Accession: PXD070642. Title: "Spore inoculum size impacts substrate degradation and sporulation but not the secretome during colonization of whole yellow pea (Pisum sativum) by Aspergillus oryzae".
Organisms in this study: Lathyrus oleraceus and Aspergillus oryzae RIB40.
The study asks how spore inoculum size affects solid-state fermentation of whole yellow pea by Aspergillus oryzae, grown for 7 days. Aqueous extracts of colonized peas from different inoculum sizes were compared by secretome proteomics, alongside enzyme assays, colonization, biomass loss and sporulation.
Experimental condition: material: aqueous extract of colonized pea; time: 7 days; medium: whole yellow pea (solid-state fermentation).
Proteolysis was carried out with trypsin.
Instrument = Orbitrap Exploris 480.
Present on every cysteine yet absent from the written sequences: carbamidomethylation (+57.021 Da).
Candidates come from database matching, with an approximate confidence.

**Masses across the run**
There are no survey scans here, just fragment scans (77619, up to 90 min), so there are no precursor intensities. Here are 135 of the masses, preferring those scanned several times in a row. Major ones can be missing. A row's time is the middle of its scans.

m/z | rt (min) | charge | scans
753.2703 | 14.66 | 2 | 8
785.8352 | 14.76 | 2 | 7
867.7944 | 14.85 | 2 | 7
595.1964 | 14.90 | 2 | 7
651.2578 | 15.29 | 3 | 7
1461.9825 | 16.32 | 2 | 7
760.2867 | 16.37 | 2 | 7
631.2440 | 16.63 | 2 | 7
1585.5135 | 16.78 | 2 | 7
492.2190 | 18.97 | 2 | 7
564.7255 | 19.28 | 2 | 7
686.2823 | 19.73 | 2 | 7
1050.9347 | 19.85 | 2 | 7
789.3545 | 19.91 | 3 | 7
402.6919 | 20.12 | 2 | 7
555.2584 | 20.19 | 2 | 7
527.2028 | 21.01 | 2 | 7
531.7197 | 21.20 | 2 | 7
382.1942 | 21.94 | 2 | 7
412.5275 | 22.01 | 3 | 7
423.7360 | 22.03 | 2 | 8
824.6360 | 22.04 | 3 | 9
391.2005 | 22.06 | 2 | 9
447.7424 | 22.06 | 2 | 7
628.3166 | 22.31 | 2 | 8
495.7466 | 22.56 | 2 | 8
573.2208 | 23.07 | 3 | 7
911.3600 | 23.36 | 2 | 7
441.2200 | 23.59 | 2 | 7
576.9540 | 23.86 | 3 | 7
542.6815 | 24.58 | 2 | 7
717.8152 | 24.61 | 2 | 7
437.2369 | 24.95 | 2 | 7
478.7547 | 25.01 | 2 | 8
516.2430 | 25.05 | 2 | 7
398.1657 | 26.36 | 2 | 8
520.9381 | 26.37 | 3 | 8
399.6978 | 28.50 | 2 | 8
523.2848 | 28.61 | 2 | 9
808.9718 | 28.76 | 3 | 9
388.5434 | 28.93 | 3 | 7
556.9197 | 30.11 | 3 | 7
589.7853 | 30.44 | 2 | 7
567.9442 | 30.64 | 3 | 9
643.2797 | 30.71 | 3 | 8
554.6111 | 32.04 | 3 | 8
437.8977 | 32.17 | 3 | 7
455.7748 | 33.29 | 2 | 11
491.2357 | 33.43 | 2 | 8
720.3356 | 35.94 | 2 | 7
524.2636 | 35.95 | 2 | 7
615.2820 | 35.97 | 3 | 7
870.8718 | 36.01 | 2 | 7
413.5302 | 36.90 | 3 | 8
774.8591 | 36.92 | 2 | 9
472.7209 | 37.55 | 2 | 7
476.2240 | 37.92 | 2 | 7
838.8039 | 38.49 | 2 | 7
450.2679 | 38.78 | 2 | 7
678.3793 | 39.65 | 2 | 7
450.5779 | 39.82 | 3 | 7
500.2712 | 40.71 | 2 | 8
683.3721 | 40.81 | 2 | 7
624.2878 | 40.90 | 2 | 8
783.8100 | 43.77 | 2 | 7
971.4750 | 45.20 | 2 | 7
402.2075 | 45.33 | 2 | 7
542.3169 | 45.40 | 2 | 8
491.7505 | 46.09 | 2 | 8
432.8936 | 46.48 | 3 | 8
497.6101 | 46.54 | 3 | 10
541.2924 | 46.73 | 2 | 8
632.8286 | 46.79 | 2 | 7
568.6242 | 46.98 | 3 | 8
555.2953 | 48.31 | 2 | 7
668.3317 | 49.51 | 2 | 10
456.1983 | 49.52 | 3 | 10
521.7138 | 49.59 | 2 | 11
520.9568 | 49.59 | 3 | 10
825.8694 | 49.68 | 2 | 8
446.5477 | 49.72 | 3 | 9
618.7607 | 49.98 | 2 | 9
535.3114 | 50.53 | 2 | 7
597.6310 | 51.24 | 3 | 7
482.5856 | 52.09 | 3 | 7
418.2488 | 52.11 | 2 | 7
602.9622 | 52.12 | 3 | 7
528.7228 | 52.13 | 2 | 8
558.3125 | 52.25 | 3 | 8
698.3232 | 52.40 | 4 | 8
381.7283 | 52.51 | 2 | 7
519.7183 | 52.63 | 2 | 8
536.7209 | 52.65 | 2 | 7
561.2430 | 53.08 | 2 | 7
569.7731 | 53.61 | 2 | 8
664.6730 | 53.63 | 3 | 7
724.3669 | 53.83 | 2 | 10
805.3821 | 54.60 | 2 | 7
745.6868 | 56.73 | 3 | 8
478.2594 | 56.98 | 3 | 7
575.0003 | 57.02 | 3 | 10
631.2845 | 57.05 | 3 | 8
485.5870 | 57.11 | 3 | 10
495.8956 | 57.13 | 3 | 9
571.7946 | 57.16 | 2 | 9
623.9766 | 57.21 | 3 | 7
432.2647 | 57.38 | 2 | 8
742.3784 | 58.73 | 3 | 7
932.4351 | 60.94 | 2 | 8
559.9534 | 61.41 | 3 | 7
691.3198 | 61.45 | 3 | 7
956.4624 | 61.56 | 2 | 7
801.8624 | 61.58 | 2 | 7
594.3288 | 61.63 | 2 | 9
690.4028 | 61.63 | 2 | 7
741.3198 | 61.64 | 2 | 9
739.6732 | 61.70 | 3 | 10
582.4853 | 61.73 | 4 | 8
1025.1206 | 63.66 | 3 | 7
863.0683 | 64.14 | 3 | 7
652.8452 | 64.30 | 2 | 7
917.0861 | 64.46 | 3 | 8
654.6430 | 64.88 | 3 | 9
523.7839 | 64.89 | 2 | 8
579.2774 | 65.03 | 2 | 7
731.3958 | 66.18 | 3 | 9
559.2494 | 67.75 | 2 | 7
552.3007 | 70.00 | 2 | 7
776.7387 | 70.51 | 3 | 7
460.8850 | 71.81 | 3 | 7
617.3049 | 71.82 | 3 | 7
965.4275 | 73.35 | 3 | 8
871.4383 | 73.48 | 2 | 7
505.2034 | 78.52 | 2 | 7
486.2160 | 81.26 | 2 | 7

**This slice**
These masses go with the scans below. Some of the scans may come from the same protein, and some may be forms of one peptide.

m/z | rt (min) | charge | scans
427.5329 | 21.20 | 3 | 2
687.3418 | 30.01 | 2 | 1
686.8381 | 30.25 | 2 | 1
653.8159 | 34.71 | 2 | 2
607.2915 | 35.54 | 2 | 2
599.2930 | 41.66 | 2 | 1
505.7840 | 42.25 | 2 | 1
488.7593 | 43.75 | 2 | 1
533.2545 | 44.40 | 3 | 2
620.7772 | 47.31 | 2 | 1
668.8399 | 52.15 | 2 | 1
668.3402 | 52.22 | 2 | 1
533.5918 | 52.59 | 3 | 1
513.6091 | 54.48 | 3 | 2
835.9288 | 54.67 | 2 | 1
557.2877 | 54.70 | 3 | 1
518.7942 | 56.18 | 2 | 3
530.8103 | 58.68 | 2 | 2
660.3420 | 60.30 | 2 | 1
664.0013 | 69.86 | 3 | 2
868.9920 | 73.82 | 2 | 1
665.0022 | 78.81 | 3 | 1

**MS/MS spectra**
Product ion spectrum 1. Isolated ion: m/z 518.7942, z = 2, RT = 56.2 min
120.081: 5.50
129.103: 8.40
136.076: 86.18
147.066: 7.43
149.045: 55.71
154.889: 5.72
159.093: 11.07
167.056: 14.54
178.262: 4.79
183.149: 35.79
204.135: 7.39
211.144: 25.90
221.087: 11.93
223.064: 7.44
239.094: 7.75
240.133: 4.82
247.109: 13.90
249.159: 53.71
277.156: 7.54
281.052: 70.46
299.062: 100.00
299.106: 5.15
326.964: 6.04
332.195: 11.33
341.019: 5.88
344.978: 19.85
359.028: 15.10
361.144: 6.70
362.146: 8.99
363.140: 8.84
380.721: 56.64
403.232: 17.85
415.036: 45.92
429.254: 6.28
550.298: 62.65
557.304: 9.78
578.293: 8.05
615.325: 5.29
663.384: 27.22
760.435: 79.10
Best match: LYPLFAQGK, 99%
Source protein: Carboxylic ester hydrolase (AO090701000542, Q2U875)
What each peak is: y2 = 204.135 | y3 = 332.195 | y4 = 403.232 | y5 = 550.298 | y6 = 663.384 | y7 = 760.435 | y7^2+ = 380.721 | b2 = 277.156 | y1-H2O = 129.103 | a2 = 249.159 | int. PL-CO = 183.149 | int. PL = 211.144 | int. PLFA = 429.254 | imm F = 120.081 | imm Y = 136.076

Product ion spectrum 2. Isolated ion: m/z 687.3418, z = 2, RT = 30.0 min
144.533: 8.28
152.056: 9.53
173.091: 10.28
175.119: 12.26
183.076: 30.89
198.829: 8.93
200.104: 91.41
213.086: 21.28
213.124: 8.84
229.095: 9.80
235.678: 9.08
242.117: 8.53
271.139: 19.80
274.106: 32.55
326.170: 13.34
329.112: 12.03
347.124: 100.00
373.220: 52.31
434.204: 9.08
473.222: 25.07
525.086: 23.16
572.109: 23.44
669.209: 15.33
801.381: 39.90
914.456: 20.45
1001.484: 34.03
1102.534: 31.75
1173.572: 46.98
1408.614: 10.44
Best match: AQATSIDPTDPTR via the M+1 peak, 99%
Source protein: Carboxylic ester hydrolase (AO090701000542, Q2U875)
What each peak is: y1 = 175.119 | y3 = 373.220 | y7 = 801.381 | y8 = 914.456 | y9 = 1001.484 | y10 = 1102.534 | y11 = 1173.572 | b2 = 200.104 | b3 = 271.139 | b2-NH3 = 183.076 | int. AT = 173.091 | int. DP = 213.086 | int. IDP = 326.170

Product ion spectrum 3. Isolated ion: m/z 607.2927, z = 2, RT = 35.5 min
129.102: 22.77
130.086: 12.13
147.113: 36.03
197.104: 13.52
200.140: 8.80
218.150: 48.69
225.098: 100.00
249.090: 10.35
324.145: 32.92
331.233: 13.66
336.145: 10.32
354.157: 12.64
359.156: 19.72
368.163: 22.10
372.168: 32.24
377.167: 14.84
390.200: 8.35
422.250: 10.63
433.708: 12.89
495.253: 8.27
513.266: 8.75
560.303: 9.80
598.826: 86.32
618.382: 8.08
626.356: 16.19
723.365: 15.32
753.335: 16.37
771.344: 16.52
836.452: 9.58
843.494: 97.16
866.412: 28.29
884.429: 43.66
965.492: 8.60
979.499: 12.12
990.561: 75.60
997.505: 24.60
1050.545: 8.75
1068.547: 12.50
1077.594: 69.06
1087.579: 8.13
Best match: M(ox)TELYAVGGEK, 90%
Source protein: Carboxylic ester hydrolase (AO090701000542, Q2U875)
What each peak is: y1 = 147.113 | y4 = 390.200 | y6 = 560.303 | y7 = 723.365 | y8 = 836.452 | y9 = 965.492 | b2 = 249.090 | y1-H2O = 129.102 | y1-NH3 = 130.086
Further peaks fit a co-eluting peptide: HSFPQSSLIAK, 2+, precursor 607.83. Ions: y2 = 218.150 | b2 = 225.098 | y3 = 331.233 | b3 = 372.168 | y6 = 618.382 | b7 = 771.344 | y8 = 843.494 | b8 = 884.429 | y9 = 990.561 | b9 = 997.505 | b10 = 1068.547 | y10 = 1077.594

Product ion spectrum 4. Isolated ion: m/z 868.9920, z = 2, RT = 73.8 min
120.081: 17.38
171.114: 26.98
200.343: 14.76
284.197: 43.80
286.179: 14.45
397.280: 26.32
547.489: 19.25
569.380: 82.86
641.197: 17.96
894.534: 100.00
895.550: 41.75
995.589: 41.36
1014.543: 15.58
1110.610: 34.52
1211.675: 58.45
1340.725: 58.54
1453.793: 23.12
Best match: VAILETDTPIDPILAR, 99%
Source protein: DNA, SC011 (AO090011000307, Q2U0U0)
What each peak is: y5 = 569.380 | y8 = 894.534 | y9 = 995.589 | y10 = 1110.610 | y11 = 1211.675 | y12 = 1340.725 | y13 = 1453.793 | b2 = 171.114 | b3 = 284.197 | b4 = 397.280

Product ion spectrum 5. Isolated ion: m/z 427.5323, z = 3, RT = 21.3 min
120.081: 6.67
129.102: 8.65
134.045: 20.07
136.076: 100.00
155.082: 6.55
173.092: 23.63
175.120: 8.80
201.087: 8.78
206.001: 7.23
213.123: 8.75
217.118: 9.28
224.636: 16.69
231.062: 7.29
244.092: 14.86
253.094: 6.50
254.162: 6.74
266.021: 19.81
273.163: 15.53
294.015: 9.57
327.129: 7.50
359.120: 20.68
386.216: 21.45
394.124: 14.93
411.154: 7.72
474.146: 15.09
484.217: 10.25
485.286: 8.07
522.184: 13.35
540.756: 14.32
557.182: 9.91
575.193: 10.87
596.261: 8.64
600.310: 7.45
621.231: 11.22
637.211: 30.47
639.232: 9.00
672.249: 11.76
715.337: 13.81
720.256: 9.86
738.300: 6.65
Best match: AELDHDDVPNR, 99%
Source protein: DNA, SC003 (AO090003001326, Q2UJ78)
What each peak is: y1 = 175.120 | y3 = 386.216 | y4 = 485.286 | y5 = 600.310 | y6 = 715.337 | y8^2+ = 484.217 | y9^2+ = 540.756 | b2 = 201.087 | a2 = 173.092

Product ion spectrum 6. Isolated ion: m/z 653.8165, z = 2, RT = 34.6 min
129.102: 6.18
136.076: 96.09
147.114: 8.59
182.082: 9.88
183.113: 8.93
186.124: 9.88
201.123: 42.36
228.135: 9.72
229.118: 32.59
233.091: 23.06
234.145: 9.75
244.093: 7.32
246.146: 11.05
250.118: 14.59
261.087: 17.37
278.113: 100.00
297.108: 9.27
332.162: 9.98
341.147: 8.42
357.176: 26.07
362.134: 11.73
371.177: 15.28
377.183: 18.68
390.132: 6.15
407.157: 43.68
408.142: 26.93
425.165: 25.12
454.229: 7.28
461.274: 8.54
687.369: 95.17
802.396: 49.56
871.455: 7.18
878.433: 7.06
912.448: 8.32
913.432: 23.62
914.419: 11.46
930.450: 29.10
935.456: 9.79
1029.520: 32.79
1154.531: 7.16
Best match: YNVQDPENLSK, 99%
Source protein: Carboxylic ester hydrolase (AO090701000542, Q2U875)
What each peak is: y1 = 147.114 | y2 = 234.145 | y4 = 461.274 | y6 = 687.369 | y7 = 802.396 | y8 = 930.450 | y9 = 1029.520 | b2 = 278.113 | b3 = 377.183 | y1-H2O = 129.102 | y8-H2O = 912.448 | y8-NH3 = 913.432 | b2-NH3 = 261.087 | a2 = 250.118 | int. LS-H2O = 183.113 | int. LS = 201.123 | int. VQ = 228.135 | int. QD = 244.093 | int. QDP = 341.147 | int. ENL = 357.176 | int. PENL = 454.229 | imm Y = 136.076

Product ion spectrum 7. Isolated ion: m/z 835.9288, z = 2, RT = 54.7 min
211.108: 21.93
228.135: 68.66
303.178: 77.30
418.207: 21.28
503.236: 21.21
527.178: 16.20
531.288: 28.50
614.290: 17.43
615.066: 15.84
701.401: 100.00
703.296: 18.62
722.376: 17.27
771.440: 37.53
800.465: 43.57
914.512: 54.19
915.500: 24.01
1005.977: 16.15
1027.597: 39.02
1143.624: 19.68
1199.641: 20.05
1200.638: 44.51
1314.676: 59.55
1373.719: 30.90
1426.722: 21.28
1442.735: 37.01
Best match: VQQDGDLNVGLLDQR via the M+1 peak, 99%
Source protein: Carboxylic ester hydrolase (AO090701000542, Q2U875)
What each peak is: y2 = 303.178 | y3 = 418.207 | y4 = 531.288 | y6 = 701.401 | y7 = 800.465 | y8 = 914.512 | y9 = 1027.597 | y11 = 1199.641 | y12 = 1314.676 | y13 = 1442.735 | b2 = 228.135 | b2-NH3 = 211.108 | y11 isotope = 1200.638

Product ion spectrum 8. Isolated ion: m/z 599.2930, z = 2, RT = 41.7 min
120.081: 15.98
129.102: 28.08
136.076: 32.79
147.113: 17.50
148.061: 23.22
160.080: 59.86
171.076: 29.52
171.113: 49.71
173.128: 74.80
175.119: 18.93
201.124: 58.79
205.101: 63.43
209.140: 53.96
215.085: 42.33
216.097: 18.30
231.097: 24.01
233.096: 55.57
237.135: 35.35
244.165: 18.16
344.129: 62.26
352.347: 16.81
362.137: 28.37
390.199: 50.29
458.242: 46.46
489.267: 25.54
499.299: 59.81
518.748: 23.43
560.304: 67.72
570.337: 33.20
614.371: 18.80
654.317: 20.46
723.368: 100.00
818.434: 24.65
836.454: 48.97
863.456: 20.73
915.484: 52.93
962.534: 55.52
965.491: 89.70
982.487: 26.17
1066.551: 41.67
Compared with scan 3, this peptide measures about 16.00 Da lighter. Recurring here: that scan's y1, y4, y6, y7, y8 and y9. Moved by the same mass: that scan's b2 to 233.096.
Best match: MTELYAVGGEK, 99%
Source protein: Carboxylic ester hydrolase (AO090701000542, Q2U875)
What each peak is: y1 = 147.113 | y4 = 390.199 | y5 = 489.267 | y6 = 560.304 | y7 = 723.368 | y8 = 836.454 | y9 = 965.491 | y10 = 1066.551 | b2 = 233.096 | b3 = 362.137 | y1-H2O = 129.102 | y8-H2O = 818.434 | b2-H2O = 215.085 | b3-H2O = 344.129 | a2 = 205.101 | int. AV = 171.113 | int. TE = 231.097 | imm Y = 136.076

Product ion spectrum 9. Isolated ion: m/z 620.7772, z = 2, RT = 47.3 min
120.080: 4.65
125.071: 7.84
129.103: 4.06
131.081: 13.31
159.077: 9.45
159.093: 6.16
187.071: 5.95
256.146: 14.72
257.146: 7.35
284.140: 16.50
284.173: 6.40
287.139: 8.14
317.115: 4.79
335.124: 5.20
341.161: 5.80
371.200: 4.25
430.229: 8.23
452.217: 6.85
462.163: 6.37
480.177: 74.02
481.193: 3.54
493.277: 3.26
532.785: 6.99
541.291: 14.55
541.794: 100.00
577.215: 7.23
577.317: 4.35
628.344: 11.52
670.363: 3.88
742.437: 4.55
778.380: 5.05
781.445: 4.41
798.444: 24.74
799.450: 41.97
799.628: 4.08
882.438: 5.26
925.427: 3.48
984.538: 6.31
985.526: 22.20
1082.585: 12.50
Best match: GEEFSFNPEGK, 80%
Source protein: DNA, SC010 (AO090010000531, Q2TWJ6), if the peptide is right
What each peak is: y4 = 430.229 | y7 = 778.380 | y8 = 925.427 | b2 = 187.071 | y1-H2O = 129.103 | a2 = 159.077 | imm F = 120.080

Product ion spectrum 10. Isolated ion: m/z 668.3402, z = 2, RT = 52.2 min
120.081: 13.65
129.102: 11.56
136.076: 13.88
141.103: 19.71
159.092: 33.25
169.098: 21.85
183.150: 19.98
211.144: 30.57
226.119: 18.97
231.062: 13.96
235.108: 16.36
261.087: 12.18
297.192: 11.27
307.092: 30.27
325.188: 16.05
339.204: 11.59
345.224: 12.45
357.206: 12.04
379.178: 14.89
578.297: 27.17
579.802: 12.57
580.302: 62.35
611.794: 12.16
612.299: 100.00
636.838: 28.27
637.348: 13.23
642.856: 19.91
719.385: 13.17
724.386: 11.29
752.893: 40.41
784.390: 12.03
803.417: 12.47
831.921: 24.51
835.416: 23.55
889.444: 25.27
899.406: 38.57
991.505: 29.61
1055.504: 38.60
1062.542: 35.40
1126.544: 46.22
Best match: LPAGVDQYLGM(ox)R, 90%
Source protein: Carboxylic ester hydrolase (AO090701000542, Q2U875)
What each peak is: y3 = 379.178 | y11^2+ = 611.794 | b2 = 211.144 | b4 = 339.204 | y6-CH4SO = 719.385 | y11-CH4SO^2+ = 579.802 | a2 = 183.150 | imm Y = 136.076

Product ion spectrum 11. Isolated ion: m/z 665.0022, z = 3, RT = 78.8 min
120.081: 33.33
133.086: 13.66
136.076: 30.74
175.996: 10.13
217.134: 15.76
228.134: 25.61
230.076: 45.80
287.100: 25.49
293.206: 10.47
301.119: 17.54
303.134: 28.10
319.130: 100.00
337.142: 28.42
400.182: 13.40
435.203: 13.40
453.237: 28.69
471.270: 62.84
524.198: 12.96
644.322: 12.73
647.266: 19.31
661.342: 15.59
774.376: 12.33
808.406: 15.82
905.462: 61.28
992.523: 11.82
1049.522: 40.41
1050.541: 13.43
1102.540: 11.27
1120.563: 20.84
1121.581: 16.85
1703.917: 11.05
Best match: NDGLFVGAVAGSPFW(kyn)PAQR, 90%
Source protein: Carboxylic ester hydrolase (AO090701000542, Q2U875)
What each peak is: y4 = 471.270 | y5 = 661.342 | y6 = 808.406 | y7 = 905.462 | y7^2+ = 453.237 | y9 = 1049.522 | y10 = 1120.563 | b2 = 230.076 | b3 = 287.100 | b4 = 400.182 | b8 = 774.376 | y5-NH3 = 644.322 | y10-H2O = 1102.540 | int. VGA = 228.134 | int. PFW(kyn) = 435.203 | imm F = 120.081

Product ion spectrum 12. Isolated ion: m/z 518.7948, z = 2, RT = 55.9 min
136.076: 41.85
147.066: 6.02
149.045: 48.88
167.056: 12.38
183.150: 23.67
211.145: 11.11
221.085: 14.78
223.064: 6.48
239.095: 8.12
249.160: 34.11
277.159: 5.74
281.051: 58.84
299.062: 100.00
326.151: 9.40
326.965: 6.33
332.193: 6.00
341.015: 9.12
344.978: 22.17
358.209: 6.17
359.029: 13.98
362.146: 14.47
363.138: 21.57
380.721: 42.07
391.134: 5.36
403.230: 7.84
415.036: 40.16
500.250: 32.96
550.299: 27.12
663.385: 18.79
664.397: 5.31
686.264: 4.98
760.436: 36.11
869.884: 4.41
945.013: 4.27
Same precursor as scan 1 and at about the same time. Recurring here: that scan's b2, y3, y4, y5, y6, y7 and y7^2+.
Best match: LYPLFAQGK, 99%
Source protein: Carboxylic ester hydrolase (AO090701000542, Q2U875)
What each peak is: y3 = 332.193 | y4 = 403.230 | y5 = 550.299 | y6 = 663.385 | y7 = 760.436 | y7^2+ = 380.721 | b2 = 277.159 | a2 = 249.160 | imm Y = 136.076

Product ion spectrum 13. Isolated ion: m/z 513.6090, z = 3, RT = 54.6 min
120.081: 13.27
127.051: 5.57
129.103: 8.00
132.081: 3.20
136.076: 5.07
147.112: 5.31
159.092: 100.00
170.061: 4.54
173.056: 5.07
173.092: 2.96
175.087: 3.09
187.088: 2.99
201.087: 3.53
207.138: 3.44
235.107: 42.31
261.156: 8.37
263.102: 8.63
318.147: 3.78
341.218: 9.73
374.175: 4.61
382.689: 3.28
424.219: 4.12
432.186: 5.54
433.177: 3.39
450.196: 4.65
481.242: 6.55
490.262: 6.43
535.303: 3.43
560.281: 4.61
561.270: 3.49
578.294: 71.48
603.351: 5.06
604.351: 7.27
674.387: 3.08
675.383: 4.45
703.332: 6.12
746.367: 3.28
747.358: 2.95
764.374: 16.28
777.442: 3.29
Best match: no peptide assigned

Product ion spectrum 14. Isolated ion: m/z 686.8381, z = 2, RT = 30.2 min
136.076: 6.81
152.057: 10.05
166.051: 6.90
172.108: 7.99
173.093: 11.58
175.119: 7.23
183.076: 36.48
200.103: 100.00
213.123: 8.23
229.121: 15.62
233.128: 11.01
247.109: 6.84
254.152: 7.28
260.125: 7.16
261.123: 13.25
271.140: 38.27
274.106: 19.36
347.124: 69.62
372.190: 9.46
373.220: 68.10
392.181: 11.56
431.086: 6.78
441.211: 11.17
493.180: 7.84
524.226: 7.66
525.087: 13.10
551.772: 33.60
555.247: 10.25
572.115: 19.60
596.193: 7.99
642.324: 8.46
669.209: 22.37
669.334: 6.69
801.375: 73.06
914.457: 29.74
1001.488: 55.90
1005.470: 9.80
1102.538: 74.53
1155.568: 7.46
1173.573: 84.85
Best match: AQATSIDPTDPTR, 99%
Source protein: Carboxylic ester hydrolase (AO090701000542, Q2U875)
What each peak is: y1 = 175.119 | y3 = 373.220 | y7 = 801.375 | y8 = 914.457 | y9 = 1001.488 | y10 = 1102.538 | y10^2+ = 551.772 | y11 = 1173.573 | b2 = 200.103 | b3 = 271.140 | b4 = 372.190 | y7-H2O^2+ = 392.181 | y11-H2O = 1155.568 | b2-NH3 = 183.076 | b5-H2O = 441.211 | a2 = 172.108 | int. AT = 173.093 | int. ID = 229.121 | int. ATS = 260.125

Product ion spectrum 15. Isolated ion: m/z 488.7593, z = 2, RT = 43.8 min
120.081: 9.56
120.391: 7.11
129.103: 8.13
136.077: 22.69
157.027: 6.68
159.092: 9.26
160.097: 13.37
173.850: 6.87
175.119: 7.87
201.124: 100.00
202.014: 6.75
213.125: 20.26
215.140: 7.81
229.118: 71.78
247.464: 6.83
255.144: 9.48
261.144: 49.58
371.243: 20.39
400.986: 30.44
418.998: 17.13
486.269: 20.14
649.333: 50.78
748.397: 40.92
Best match: DIVYDVPR, 99%
Source protein: DNA, SC011 (AO090011000307, Q2U0U0)
What each peak is: y1 = 175.119 | y3 = 371.243 | y4 = 486.269 | y5 = 649.333 | y6 = 748.397 | b2 = 229.118 | y2-NH3 = 255.144 | a2 = 201.124 | imm Y = 136.077

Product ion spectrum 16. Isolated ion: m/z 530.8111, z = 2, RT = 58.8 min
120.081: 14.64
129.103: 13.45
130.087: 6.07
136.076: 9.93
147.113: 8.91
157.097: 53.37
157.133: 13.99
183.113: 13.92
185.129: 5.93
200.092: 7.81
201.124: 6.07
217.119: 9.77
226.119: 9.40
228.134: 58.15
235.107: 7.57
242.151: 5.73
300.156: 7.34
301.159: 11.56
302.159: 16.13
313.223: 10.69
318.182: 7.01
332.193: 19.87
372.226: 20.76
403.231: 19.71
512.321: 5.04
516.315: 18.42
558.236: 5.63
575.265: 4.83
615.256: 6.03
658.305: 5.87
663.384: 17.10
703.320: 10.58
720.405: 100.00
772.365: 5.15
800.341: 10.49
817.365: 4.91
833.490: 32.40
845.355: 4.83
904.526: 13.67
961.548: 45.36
Best match: VGALGFLAGQK, 99%
Source protein: Carboxylic ester hydrolase (AO090701000542, Q2U875)
What each peak is: y1 = 147.113 | y3 = 332.193 | y4 = 403.231 | y5 = 516.315 | y6 = 663.384 | y7 = 720.405 | y8 = 833.490 | y9 = 904.526 | y10 = 961.548 | b2 = 157.097 | b3 = 228.134 | y1-NH3 = 130.087 | a2 = 129.103 | int. AL-CO = 157.133 | int. AL = 185.129 | int. GAL = 242.151 | int. LGF = 318.182 | imm F = 120.081

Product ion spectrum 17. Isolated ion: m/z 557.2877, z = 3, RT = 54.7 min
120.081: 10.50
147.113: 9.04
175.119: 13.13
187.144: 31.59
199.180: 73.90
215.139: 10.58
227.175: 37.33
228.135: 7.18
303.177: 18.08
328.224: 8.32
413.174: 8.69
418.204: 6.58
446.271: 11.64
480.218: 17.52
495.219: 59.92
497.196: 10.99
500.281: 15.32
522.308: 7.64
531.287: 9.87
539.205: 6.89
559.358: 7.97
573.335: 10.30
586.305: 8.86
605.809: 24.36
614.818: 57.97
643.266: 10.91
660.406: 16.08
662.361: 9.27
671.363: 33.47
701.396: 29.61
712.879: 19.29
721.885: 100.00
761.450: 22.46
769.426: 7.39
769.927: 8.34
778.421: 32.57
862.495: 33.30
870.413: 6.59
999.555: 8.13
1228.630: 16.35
Best match: VQQDGDLNVGLLDQR, 90%
Source protein: Carboxylic ester hydrolase (AO090701000542, Q2U875)
What each peak is: y1 = 175.119 | y2 = 303.177 | y3 = 418.204 | y4 = 531.287 | y6 = 701.396 | b2 = 228.135 | b6 = 643.266
Further peaks fit a co-eluting peptide: ILTLGGDHTTTLSALR, 3+, precursor 556.98. Ions: b2 = 227.175 | b3 = 328.224 | y4 = 446.271 | y5 = 559.358 | y6 = 660.406 | y7 = 761.450 | y8 = 862.495 | y9 = 999.555 | y12 = 1228.630

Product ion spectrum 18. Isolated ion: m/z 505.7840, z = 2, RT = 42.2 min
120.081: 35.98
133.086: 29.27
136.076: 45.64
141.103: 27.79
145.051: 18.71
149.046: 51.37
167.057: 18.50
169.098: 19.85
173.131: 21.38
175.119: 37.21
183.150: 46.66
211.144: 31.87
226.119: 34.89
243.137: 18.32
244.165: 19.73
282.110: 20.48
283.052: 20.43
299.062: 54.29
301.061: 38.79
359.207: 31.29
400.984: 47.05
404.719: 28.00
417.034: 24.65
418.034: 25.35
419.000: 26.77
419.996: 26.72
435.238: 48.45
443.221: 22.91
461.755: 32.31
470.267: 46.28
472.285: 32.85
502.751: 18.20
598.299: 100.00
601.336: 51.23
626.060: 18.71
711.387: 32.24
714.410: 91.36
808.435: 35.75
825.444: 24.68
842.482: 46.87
Best match: APQIELPSR, 99%
Source protein: DNA, SC026 (AO090026000481, Q2UEU1)
What each peak is: y1 = 175.119 | y3 = 359.207 | y4 = 472.285 | y5 = 601.336 | y6 = 714.410 | y7 = 842.482 | y8^2+ = 470.267 | b2 = 169.098 | y7-NH3 = 825.444 | y8-NH3^2+ = 461.755 | a2 = 141.103
Further peaks fit a co-eluting peptide: DSPLYPYR, 2+, precursor 505.75. Ions: y3 = 435.238 | y4 = 598.299 | y5 = 711.387 | y6 = 808.435

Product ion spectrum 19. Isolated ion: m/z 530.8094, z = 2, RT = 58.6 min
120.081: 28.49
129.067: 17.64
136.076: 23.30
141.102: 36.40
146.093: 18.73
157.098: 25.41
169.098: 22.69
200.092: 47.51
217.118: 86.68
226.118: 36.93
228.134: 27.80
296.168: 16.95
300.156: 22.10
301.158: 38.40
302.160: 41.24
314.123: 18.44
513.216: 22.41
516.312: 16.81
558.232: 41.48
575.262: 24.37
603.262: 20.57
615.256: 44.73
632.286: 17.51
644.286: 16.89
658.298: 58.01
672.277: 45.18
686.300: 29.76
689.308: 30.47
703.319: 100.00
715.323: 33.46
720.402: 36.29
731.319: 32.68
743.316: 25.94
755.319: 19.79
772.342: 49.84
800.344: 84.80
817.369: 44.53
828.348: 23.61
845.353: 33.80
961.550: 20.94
Same precursor as scan 16 and at about the same time. The peaks in common include scan 16's b2, b3, y5, y7 and y10.
Best match: VGALGFLAGQK, 90%
Source protein: Carboxylic ester hydrolase (AO090701000542, Q2U875)
What each peak is: y5 = 516.312 | y7 = 720.402 | y10 = 961.550 | b2 = 157.098 | b3 = 228.134 | imm F = 120.081

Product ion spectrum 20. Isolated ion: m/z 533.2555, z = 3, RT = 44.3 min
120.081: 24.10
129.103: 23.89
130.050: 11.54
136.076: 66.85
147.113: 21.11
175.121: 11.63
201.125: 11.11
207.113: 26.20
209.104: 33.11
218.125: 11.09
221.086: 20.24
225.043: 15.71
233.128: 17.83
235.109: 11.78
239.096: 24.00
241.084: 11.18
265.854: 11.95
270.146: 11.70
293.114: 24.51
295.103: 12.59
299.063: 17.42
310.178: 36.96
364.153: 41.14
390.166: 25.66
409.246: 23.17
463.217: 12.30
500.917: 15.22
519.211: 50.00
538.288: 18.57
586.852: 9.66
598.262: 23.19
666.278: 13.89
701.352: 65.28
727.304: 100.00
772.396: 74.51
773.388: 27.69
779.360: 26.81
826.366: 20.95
Best match: unidentified

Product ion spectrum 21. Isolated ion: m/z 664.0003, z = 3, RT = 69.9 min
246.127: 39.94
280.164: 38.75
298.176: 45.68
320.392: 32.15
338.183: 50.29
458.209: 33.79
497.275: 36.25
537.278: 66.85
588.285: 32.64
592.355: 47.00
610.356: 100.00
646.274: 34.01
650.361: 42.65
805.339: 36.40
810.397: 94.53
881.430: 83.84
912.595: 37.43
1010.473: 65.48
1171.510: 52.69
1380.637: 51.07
Best match: QAPSLIPLCEACIAQYR, 99%
Source protein: DNA, SC003 (AO090003001326, Q2UJ78)
What each peak is: y2 = 338.183 | y4 = 537.278 | y5 = 650.361 | y6 = 810.397 | y7 = 881.430 | y8 = 1010.473 | y11 = 1380.637 | b5 = 497.275 | b6 = 610.356 | int. PSL-H2O = 280.164 | int. PSL = 298.176

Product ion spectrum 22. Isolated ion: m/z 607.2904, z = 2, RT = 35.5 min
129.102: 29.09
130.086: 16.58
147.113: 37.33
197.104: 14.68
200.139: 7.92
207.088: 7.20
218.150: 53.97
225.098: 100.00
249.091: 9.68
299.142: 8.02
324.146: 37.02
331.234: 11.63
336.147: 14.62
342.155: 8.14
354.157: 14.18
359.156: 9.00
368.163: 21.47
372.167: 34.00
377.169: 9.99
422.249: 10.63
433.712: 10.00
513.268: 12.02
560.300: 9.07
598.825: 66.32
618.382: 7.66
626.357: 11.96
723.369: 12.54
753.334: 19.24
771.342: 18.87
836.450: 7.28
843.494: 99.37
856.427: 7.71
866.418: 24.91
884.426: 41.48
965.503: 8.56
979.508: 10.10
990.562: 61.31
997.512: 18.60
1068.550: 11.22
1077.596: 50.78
The same precursor as scan 3 and at about the same time. Recurring here: that scan's b2, y1, y6, y7, y8 and y9.
Best match: M(ox)TELYAVGGEK, 90%
Source protein: Carboxylic ester hydrolase (AO090701000542, Q2U875)
What each peak is: y1 = 147.113 | y6 = 560.300 | y7 = 723.369 | y8 = 836.450 | y9 = 965.503 | b2 = 249.091 | y1-H2O = 129.102 | y1-NH3 = 130.086
Further peaks fit a co-eluting peptide: HSFPQSSLIAK, 2+, precursor 607.83. Ions: y2 = 218.150 | b2 = 225.098 | y3 = 331.234 | b3 = 372.167 | y6 = 618.382 | b7 = 771.342 | y8 = 843.494 | b8 = 884.426 | y9 = 990.562 | b9 = 997.512 | b10 = 1068.550 | y10 = 1077.596

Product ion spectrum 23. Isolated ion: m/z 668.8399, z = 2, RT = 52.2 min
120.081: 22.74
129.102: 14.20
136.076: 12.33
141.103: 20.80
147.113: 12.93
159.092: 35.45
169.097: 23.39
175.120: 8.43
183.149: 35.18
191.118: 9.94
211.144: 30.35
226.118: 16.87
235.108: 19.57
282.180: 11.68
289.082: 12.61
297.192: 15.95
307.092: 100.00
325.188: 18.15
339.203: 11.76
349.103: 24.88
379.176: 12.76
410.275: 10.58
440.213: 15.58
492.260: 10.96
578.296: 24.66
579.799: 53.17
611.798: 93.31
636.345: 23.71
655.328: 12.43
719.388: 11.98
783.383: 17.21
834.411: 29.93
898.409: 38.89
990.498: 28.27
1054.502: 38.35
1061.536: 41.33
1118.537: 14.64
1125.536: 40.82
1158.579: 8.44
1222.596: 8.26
Best match: LPAGVDQYLGM(ox)R via the M+1 peak, 99%
Source protein: Carboxylic ester hydrolase (AO090701000542, Q2U875)
What each peak is: y1 = 175.120 | y3 = 379.176 | y4 = 492.260 | y5 = 655.328 | y6 = 783.383 | y7 = 898.409 | y9 = 1054.502 | y10 = 1125.536 | y11 = 1222.596 | y11^2+ = 611.798 | b2 = 211.144 | b3 = 282.180 | b4 = 339.203 | y6-CH4SO = 719.388 | y7-CH4SO = 834.411 | y9-CH4SO = 990.498 | y10-CH4SO = 1061.536 | y11-CH4SO^2+ = 579.799 | a2 = 183.149 | parent-CH4SO^2+ = 636.345 | int. PAG = 226.118 | int. PAGV = 325.188 | int. PAGVD = 440.213 | imm Y = 136.076

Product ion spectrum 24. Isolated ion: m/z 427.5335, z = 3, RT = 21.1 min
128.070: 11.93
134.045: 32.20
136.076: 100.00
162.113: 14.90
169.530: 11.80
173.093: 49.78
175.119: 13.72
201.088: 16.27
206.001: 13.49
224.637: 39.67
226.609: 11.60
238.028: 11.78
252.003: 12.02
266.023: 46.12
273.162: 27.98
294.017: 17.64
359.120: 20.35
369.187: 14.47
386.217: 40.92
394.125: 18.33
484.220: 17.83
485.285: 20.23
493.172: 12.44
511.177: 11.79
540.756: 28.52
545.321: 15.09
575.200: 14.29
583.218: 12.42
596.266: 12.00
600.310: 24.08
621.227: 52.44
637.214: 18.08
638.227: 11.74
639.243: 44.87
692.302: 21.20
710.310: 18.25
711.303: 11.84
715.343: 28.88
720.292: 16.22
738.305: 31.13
The same precursor as scan 5 and at about the same time. Shared peaks include that scan's b2, y1, y3, y4, y5, y6, y8^2+ and y9^2+.
Best match: AELDHDDVPNR, 99%
Source protein: DNA, SC003 (AO090003001326, Q2UJ78)
What each peak is: y1 = 175.119 | y3 = 386.217 | y4 = 485.285 | y5 = 600.310 | y6 = 715.343 | y8^2+ = 484.220 | y9^2+ = 540.756 | b2 = 201.088 | y3-NH3 = 369.187 | y10-H2O^2+ = 596.266 | a2 = 173.093

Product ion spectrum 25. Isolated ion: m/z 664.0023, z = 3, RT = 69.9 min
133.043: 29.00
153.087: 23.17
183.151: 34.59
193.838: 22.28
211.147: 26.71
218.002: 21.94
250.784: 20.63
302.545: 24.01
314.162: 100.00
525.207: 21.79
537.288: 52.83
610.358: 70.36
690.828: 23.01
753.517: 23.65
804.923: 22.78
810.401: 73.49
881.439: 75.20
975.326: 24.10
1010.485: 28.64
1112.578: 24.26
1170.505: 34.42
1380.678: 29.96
The same precursor as scan 21 and at about the same time. The peaks in common include that scan's b6, y4, y6, y7 and y8.
Best match: QAPSLIPLCEACIAQYR, 90%
Source protein: DNA, SC003 (AO090003001326, Q2UJ78)
What each peak is: y4 = 537.288 | y6 = 810.401 | y7 = 881.439 | y8 = 1010.485 | y9 = 1170.505 | y11 = 1380.678 | y11^2+ = 690.828 | b6 = 610.358 | int. IP-CO = 183.151 | int. IP = 211.147 | imm C(cam) = 133.043

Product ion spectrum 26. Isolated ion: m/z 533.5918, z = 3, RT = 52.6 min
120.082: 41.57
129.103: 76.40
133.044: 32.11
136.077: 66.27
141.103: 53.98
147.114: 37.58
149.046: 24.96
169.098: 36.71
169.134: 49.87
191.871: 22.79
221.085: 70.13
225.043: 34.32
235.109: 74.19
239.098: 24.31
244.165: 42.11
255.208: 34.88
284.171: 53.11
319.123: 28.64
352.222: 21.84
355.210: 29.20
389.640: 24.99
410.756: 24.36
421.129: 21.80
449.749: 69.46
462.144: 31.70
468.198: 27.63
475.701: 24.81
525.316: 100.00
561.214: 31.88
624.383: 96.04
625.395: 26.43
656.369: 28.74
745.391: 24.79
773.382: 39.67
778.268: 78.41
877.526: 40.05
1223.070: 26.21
Best match: CWDVCGPVVGIAHK via the M+1 peak, 99%
Source protein: DNA, SC003 (AO090003001326, Q2UJ78)
What each peak is: y1 = 147.114 | y2 = 284.171 | y3 = 355.210 | y5 = 525.316 | y6 = 624.383 | y8^2+ = 410.756 | y9 = 877.526 | b3 = 462.144 | b4 = 561.214 | b6 = 778.268 | y1-H2O = 129.103 | a1 = 133.044 | a2 = 319.123

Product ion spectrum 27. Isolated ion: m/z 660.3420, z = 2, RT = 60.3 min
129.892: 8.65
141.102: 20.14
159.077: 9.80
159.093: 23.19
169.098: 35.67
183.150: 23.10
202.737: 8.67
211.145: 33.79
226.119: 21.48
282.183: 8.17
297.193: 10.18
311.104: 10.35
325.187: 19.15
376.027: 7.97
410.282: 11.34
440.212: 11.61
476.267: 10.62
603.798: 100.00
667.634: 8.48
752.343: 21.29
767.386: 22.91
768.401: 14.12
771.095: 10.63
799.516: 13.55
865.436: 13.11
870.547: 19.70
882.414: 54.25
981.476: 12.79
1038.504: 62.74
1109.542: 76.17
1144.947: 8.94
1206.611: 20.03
Best match: LPAGVDQYLGMR, 99%
Source protein: Carboxylic ester hydrolase (AO090701000542, Q2U875)
What each peak is: y4 = 476.267 | y6 = 767.386 | y7 = 882.414 | y8 = 981.476 | y9 = 1038.504 | y10 = 1109.542 | y11 = 1206.611 | y11^2+ = 603.798 | b2 = 211.145 | b3 = 282.183 | a2 = 183.150 | int. PA-CO = 141.102 | int. PA = 169.098 | int. PAG = 226.119 | int. PAGV = 325.187 | int. PAGVD = 440.212

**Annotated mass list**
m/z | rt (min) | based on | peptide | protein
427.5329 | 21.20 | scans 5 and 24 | AELDHDDVPNR | DNA, SC003 (Q2UJ78)
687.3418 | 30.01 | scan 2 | AQATSIDPTDPTR via the M+1 peak | Carboxylic ester hydrolase (Q2U875)
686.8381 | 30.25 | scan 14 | AQATSIDPTDPTR | Carboxylic ester hydrolase (Q2U875)
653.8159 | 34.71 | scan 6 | YNVQDPENLSK | Carboxylic ester hydrolase (Q2U875)
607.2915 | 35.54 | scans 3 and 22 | M(ox)TELYAVGGEK | Carboxylic ester hydrolase (Q2U875)
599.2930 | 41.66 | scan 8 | MTELYAVGGEK | Carboxylic ester hydrolase (Q2U875)
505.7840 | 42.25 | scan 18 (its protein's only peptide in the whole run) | APQIELPSR | DNA, SC026 (Q2UEU1) (rests on one peptide)
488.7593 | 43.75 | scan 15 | DIVYDVPR | DNA, SC011 (Q2U0U0)
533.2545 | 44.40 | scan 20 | unassigned | -
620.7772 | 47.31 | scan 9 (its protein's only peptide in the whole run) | GEEFSFNPEGK (uncertain) | DNA, SC010 (Q2TWJ6), if the peptide is right (rests on one peptide)
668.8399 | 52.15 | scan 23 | LPAGVDQYLGM(ox)R via the M+1 peak | Carboxylic ester hydrolase (Q2U875)
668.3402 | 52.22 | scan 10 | LPAGVDQYLGM(ox)R | Carboxylic ester hydrolase (Q2U875)
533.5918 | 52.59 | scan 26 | CWDVCGPVVGIAHK via the M+1 peak | DNA, SC003 (Q2UJ78)
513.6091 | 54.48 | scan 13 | unassigned | -
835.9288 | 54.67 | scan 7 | VQQDGDLNVGLLDQR via the M+1 peak | Carboxylic ester hydrolase (Q2U875)
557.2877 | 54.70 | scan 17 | VQQDGDLNVGLLDQR | Carboxylic ester hydrolase (Q2U875)
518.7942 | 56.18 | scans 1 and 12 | LYPLFAQGK | Carboxylic ester hydrolase (Q2U875)
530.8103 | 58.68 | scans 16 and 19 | VGALGFLAGQK | Carboxylic ester hydrolase (Q2U875)
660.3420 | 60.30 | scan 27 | LPAGVDQYLGMR | Carboxylic ester hydrolase (Q2U875)
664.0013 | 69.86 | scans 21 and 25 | QAPSLIPLCEACIAQYR | DNA, SC003 (Q2UJ78)
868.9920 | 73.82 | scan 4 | VAILETDTPIDPILAR | DNA, SC011 (Q2U0U0)
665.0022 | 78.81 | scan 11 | NDGLFVGAVAGSPFW(kyn)PAQR | Carboxylic ester hydrolase (Q2U875)

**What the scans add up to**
- Scans 1, 2, 3, 6, 7, 8, 10, 11, 12, 14, 16, 17, 19, 22, 23 and 27: 8 peptides of Carboxylic ester hydrolase (AO090701000542, Q2U875). These scans cover residues 98-109, 215-240, 283-301, 336-348, 369-377, 464-474 and 480-490 of its 592 residues.
- Scans 4 and 15: 2 peptides of DNA, SC011 (AO090011000307, Q2U0U0). These scans cover residues 7-22 and 153-160 of its 233 residues.
- Scans 5, 21, 24, 25 and 26: 3 peptides of DNA, SC003 (AO090003001326, Q2UJ78). These scans cover residues 22-46 and 66-82 of its 204 residues.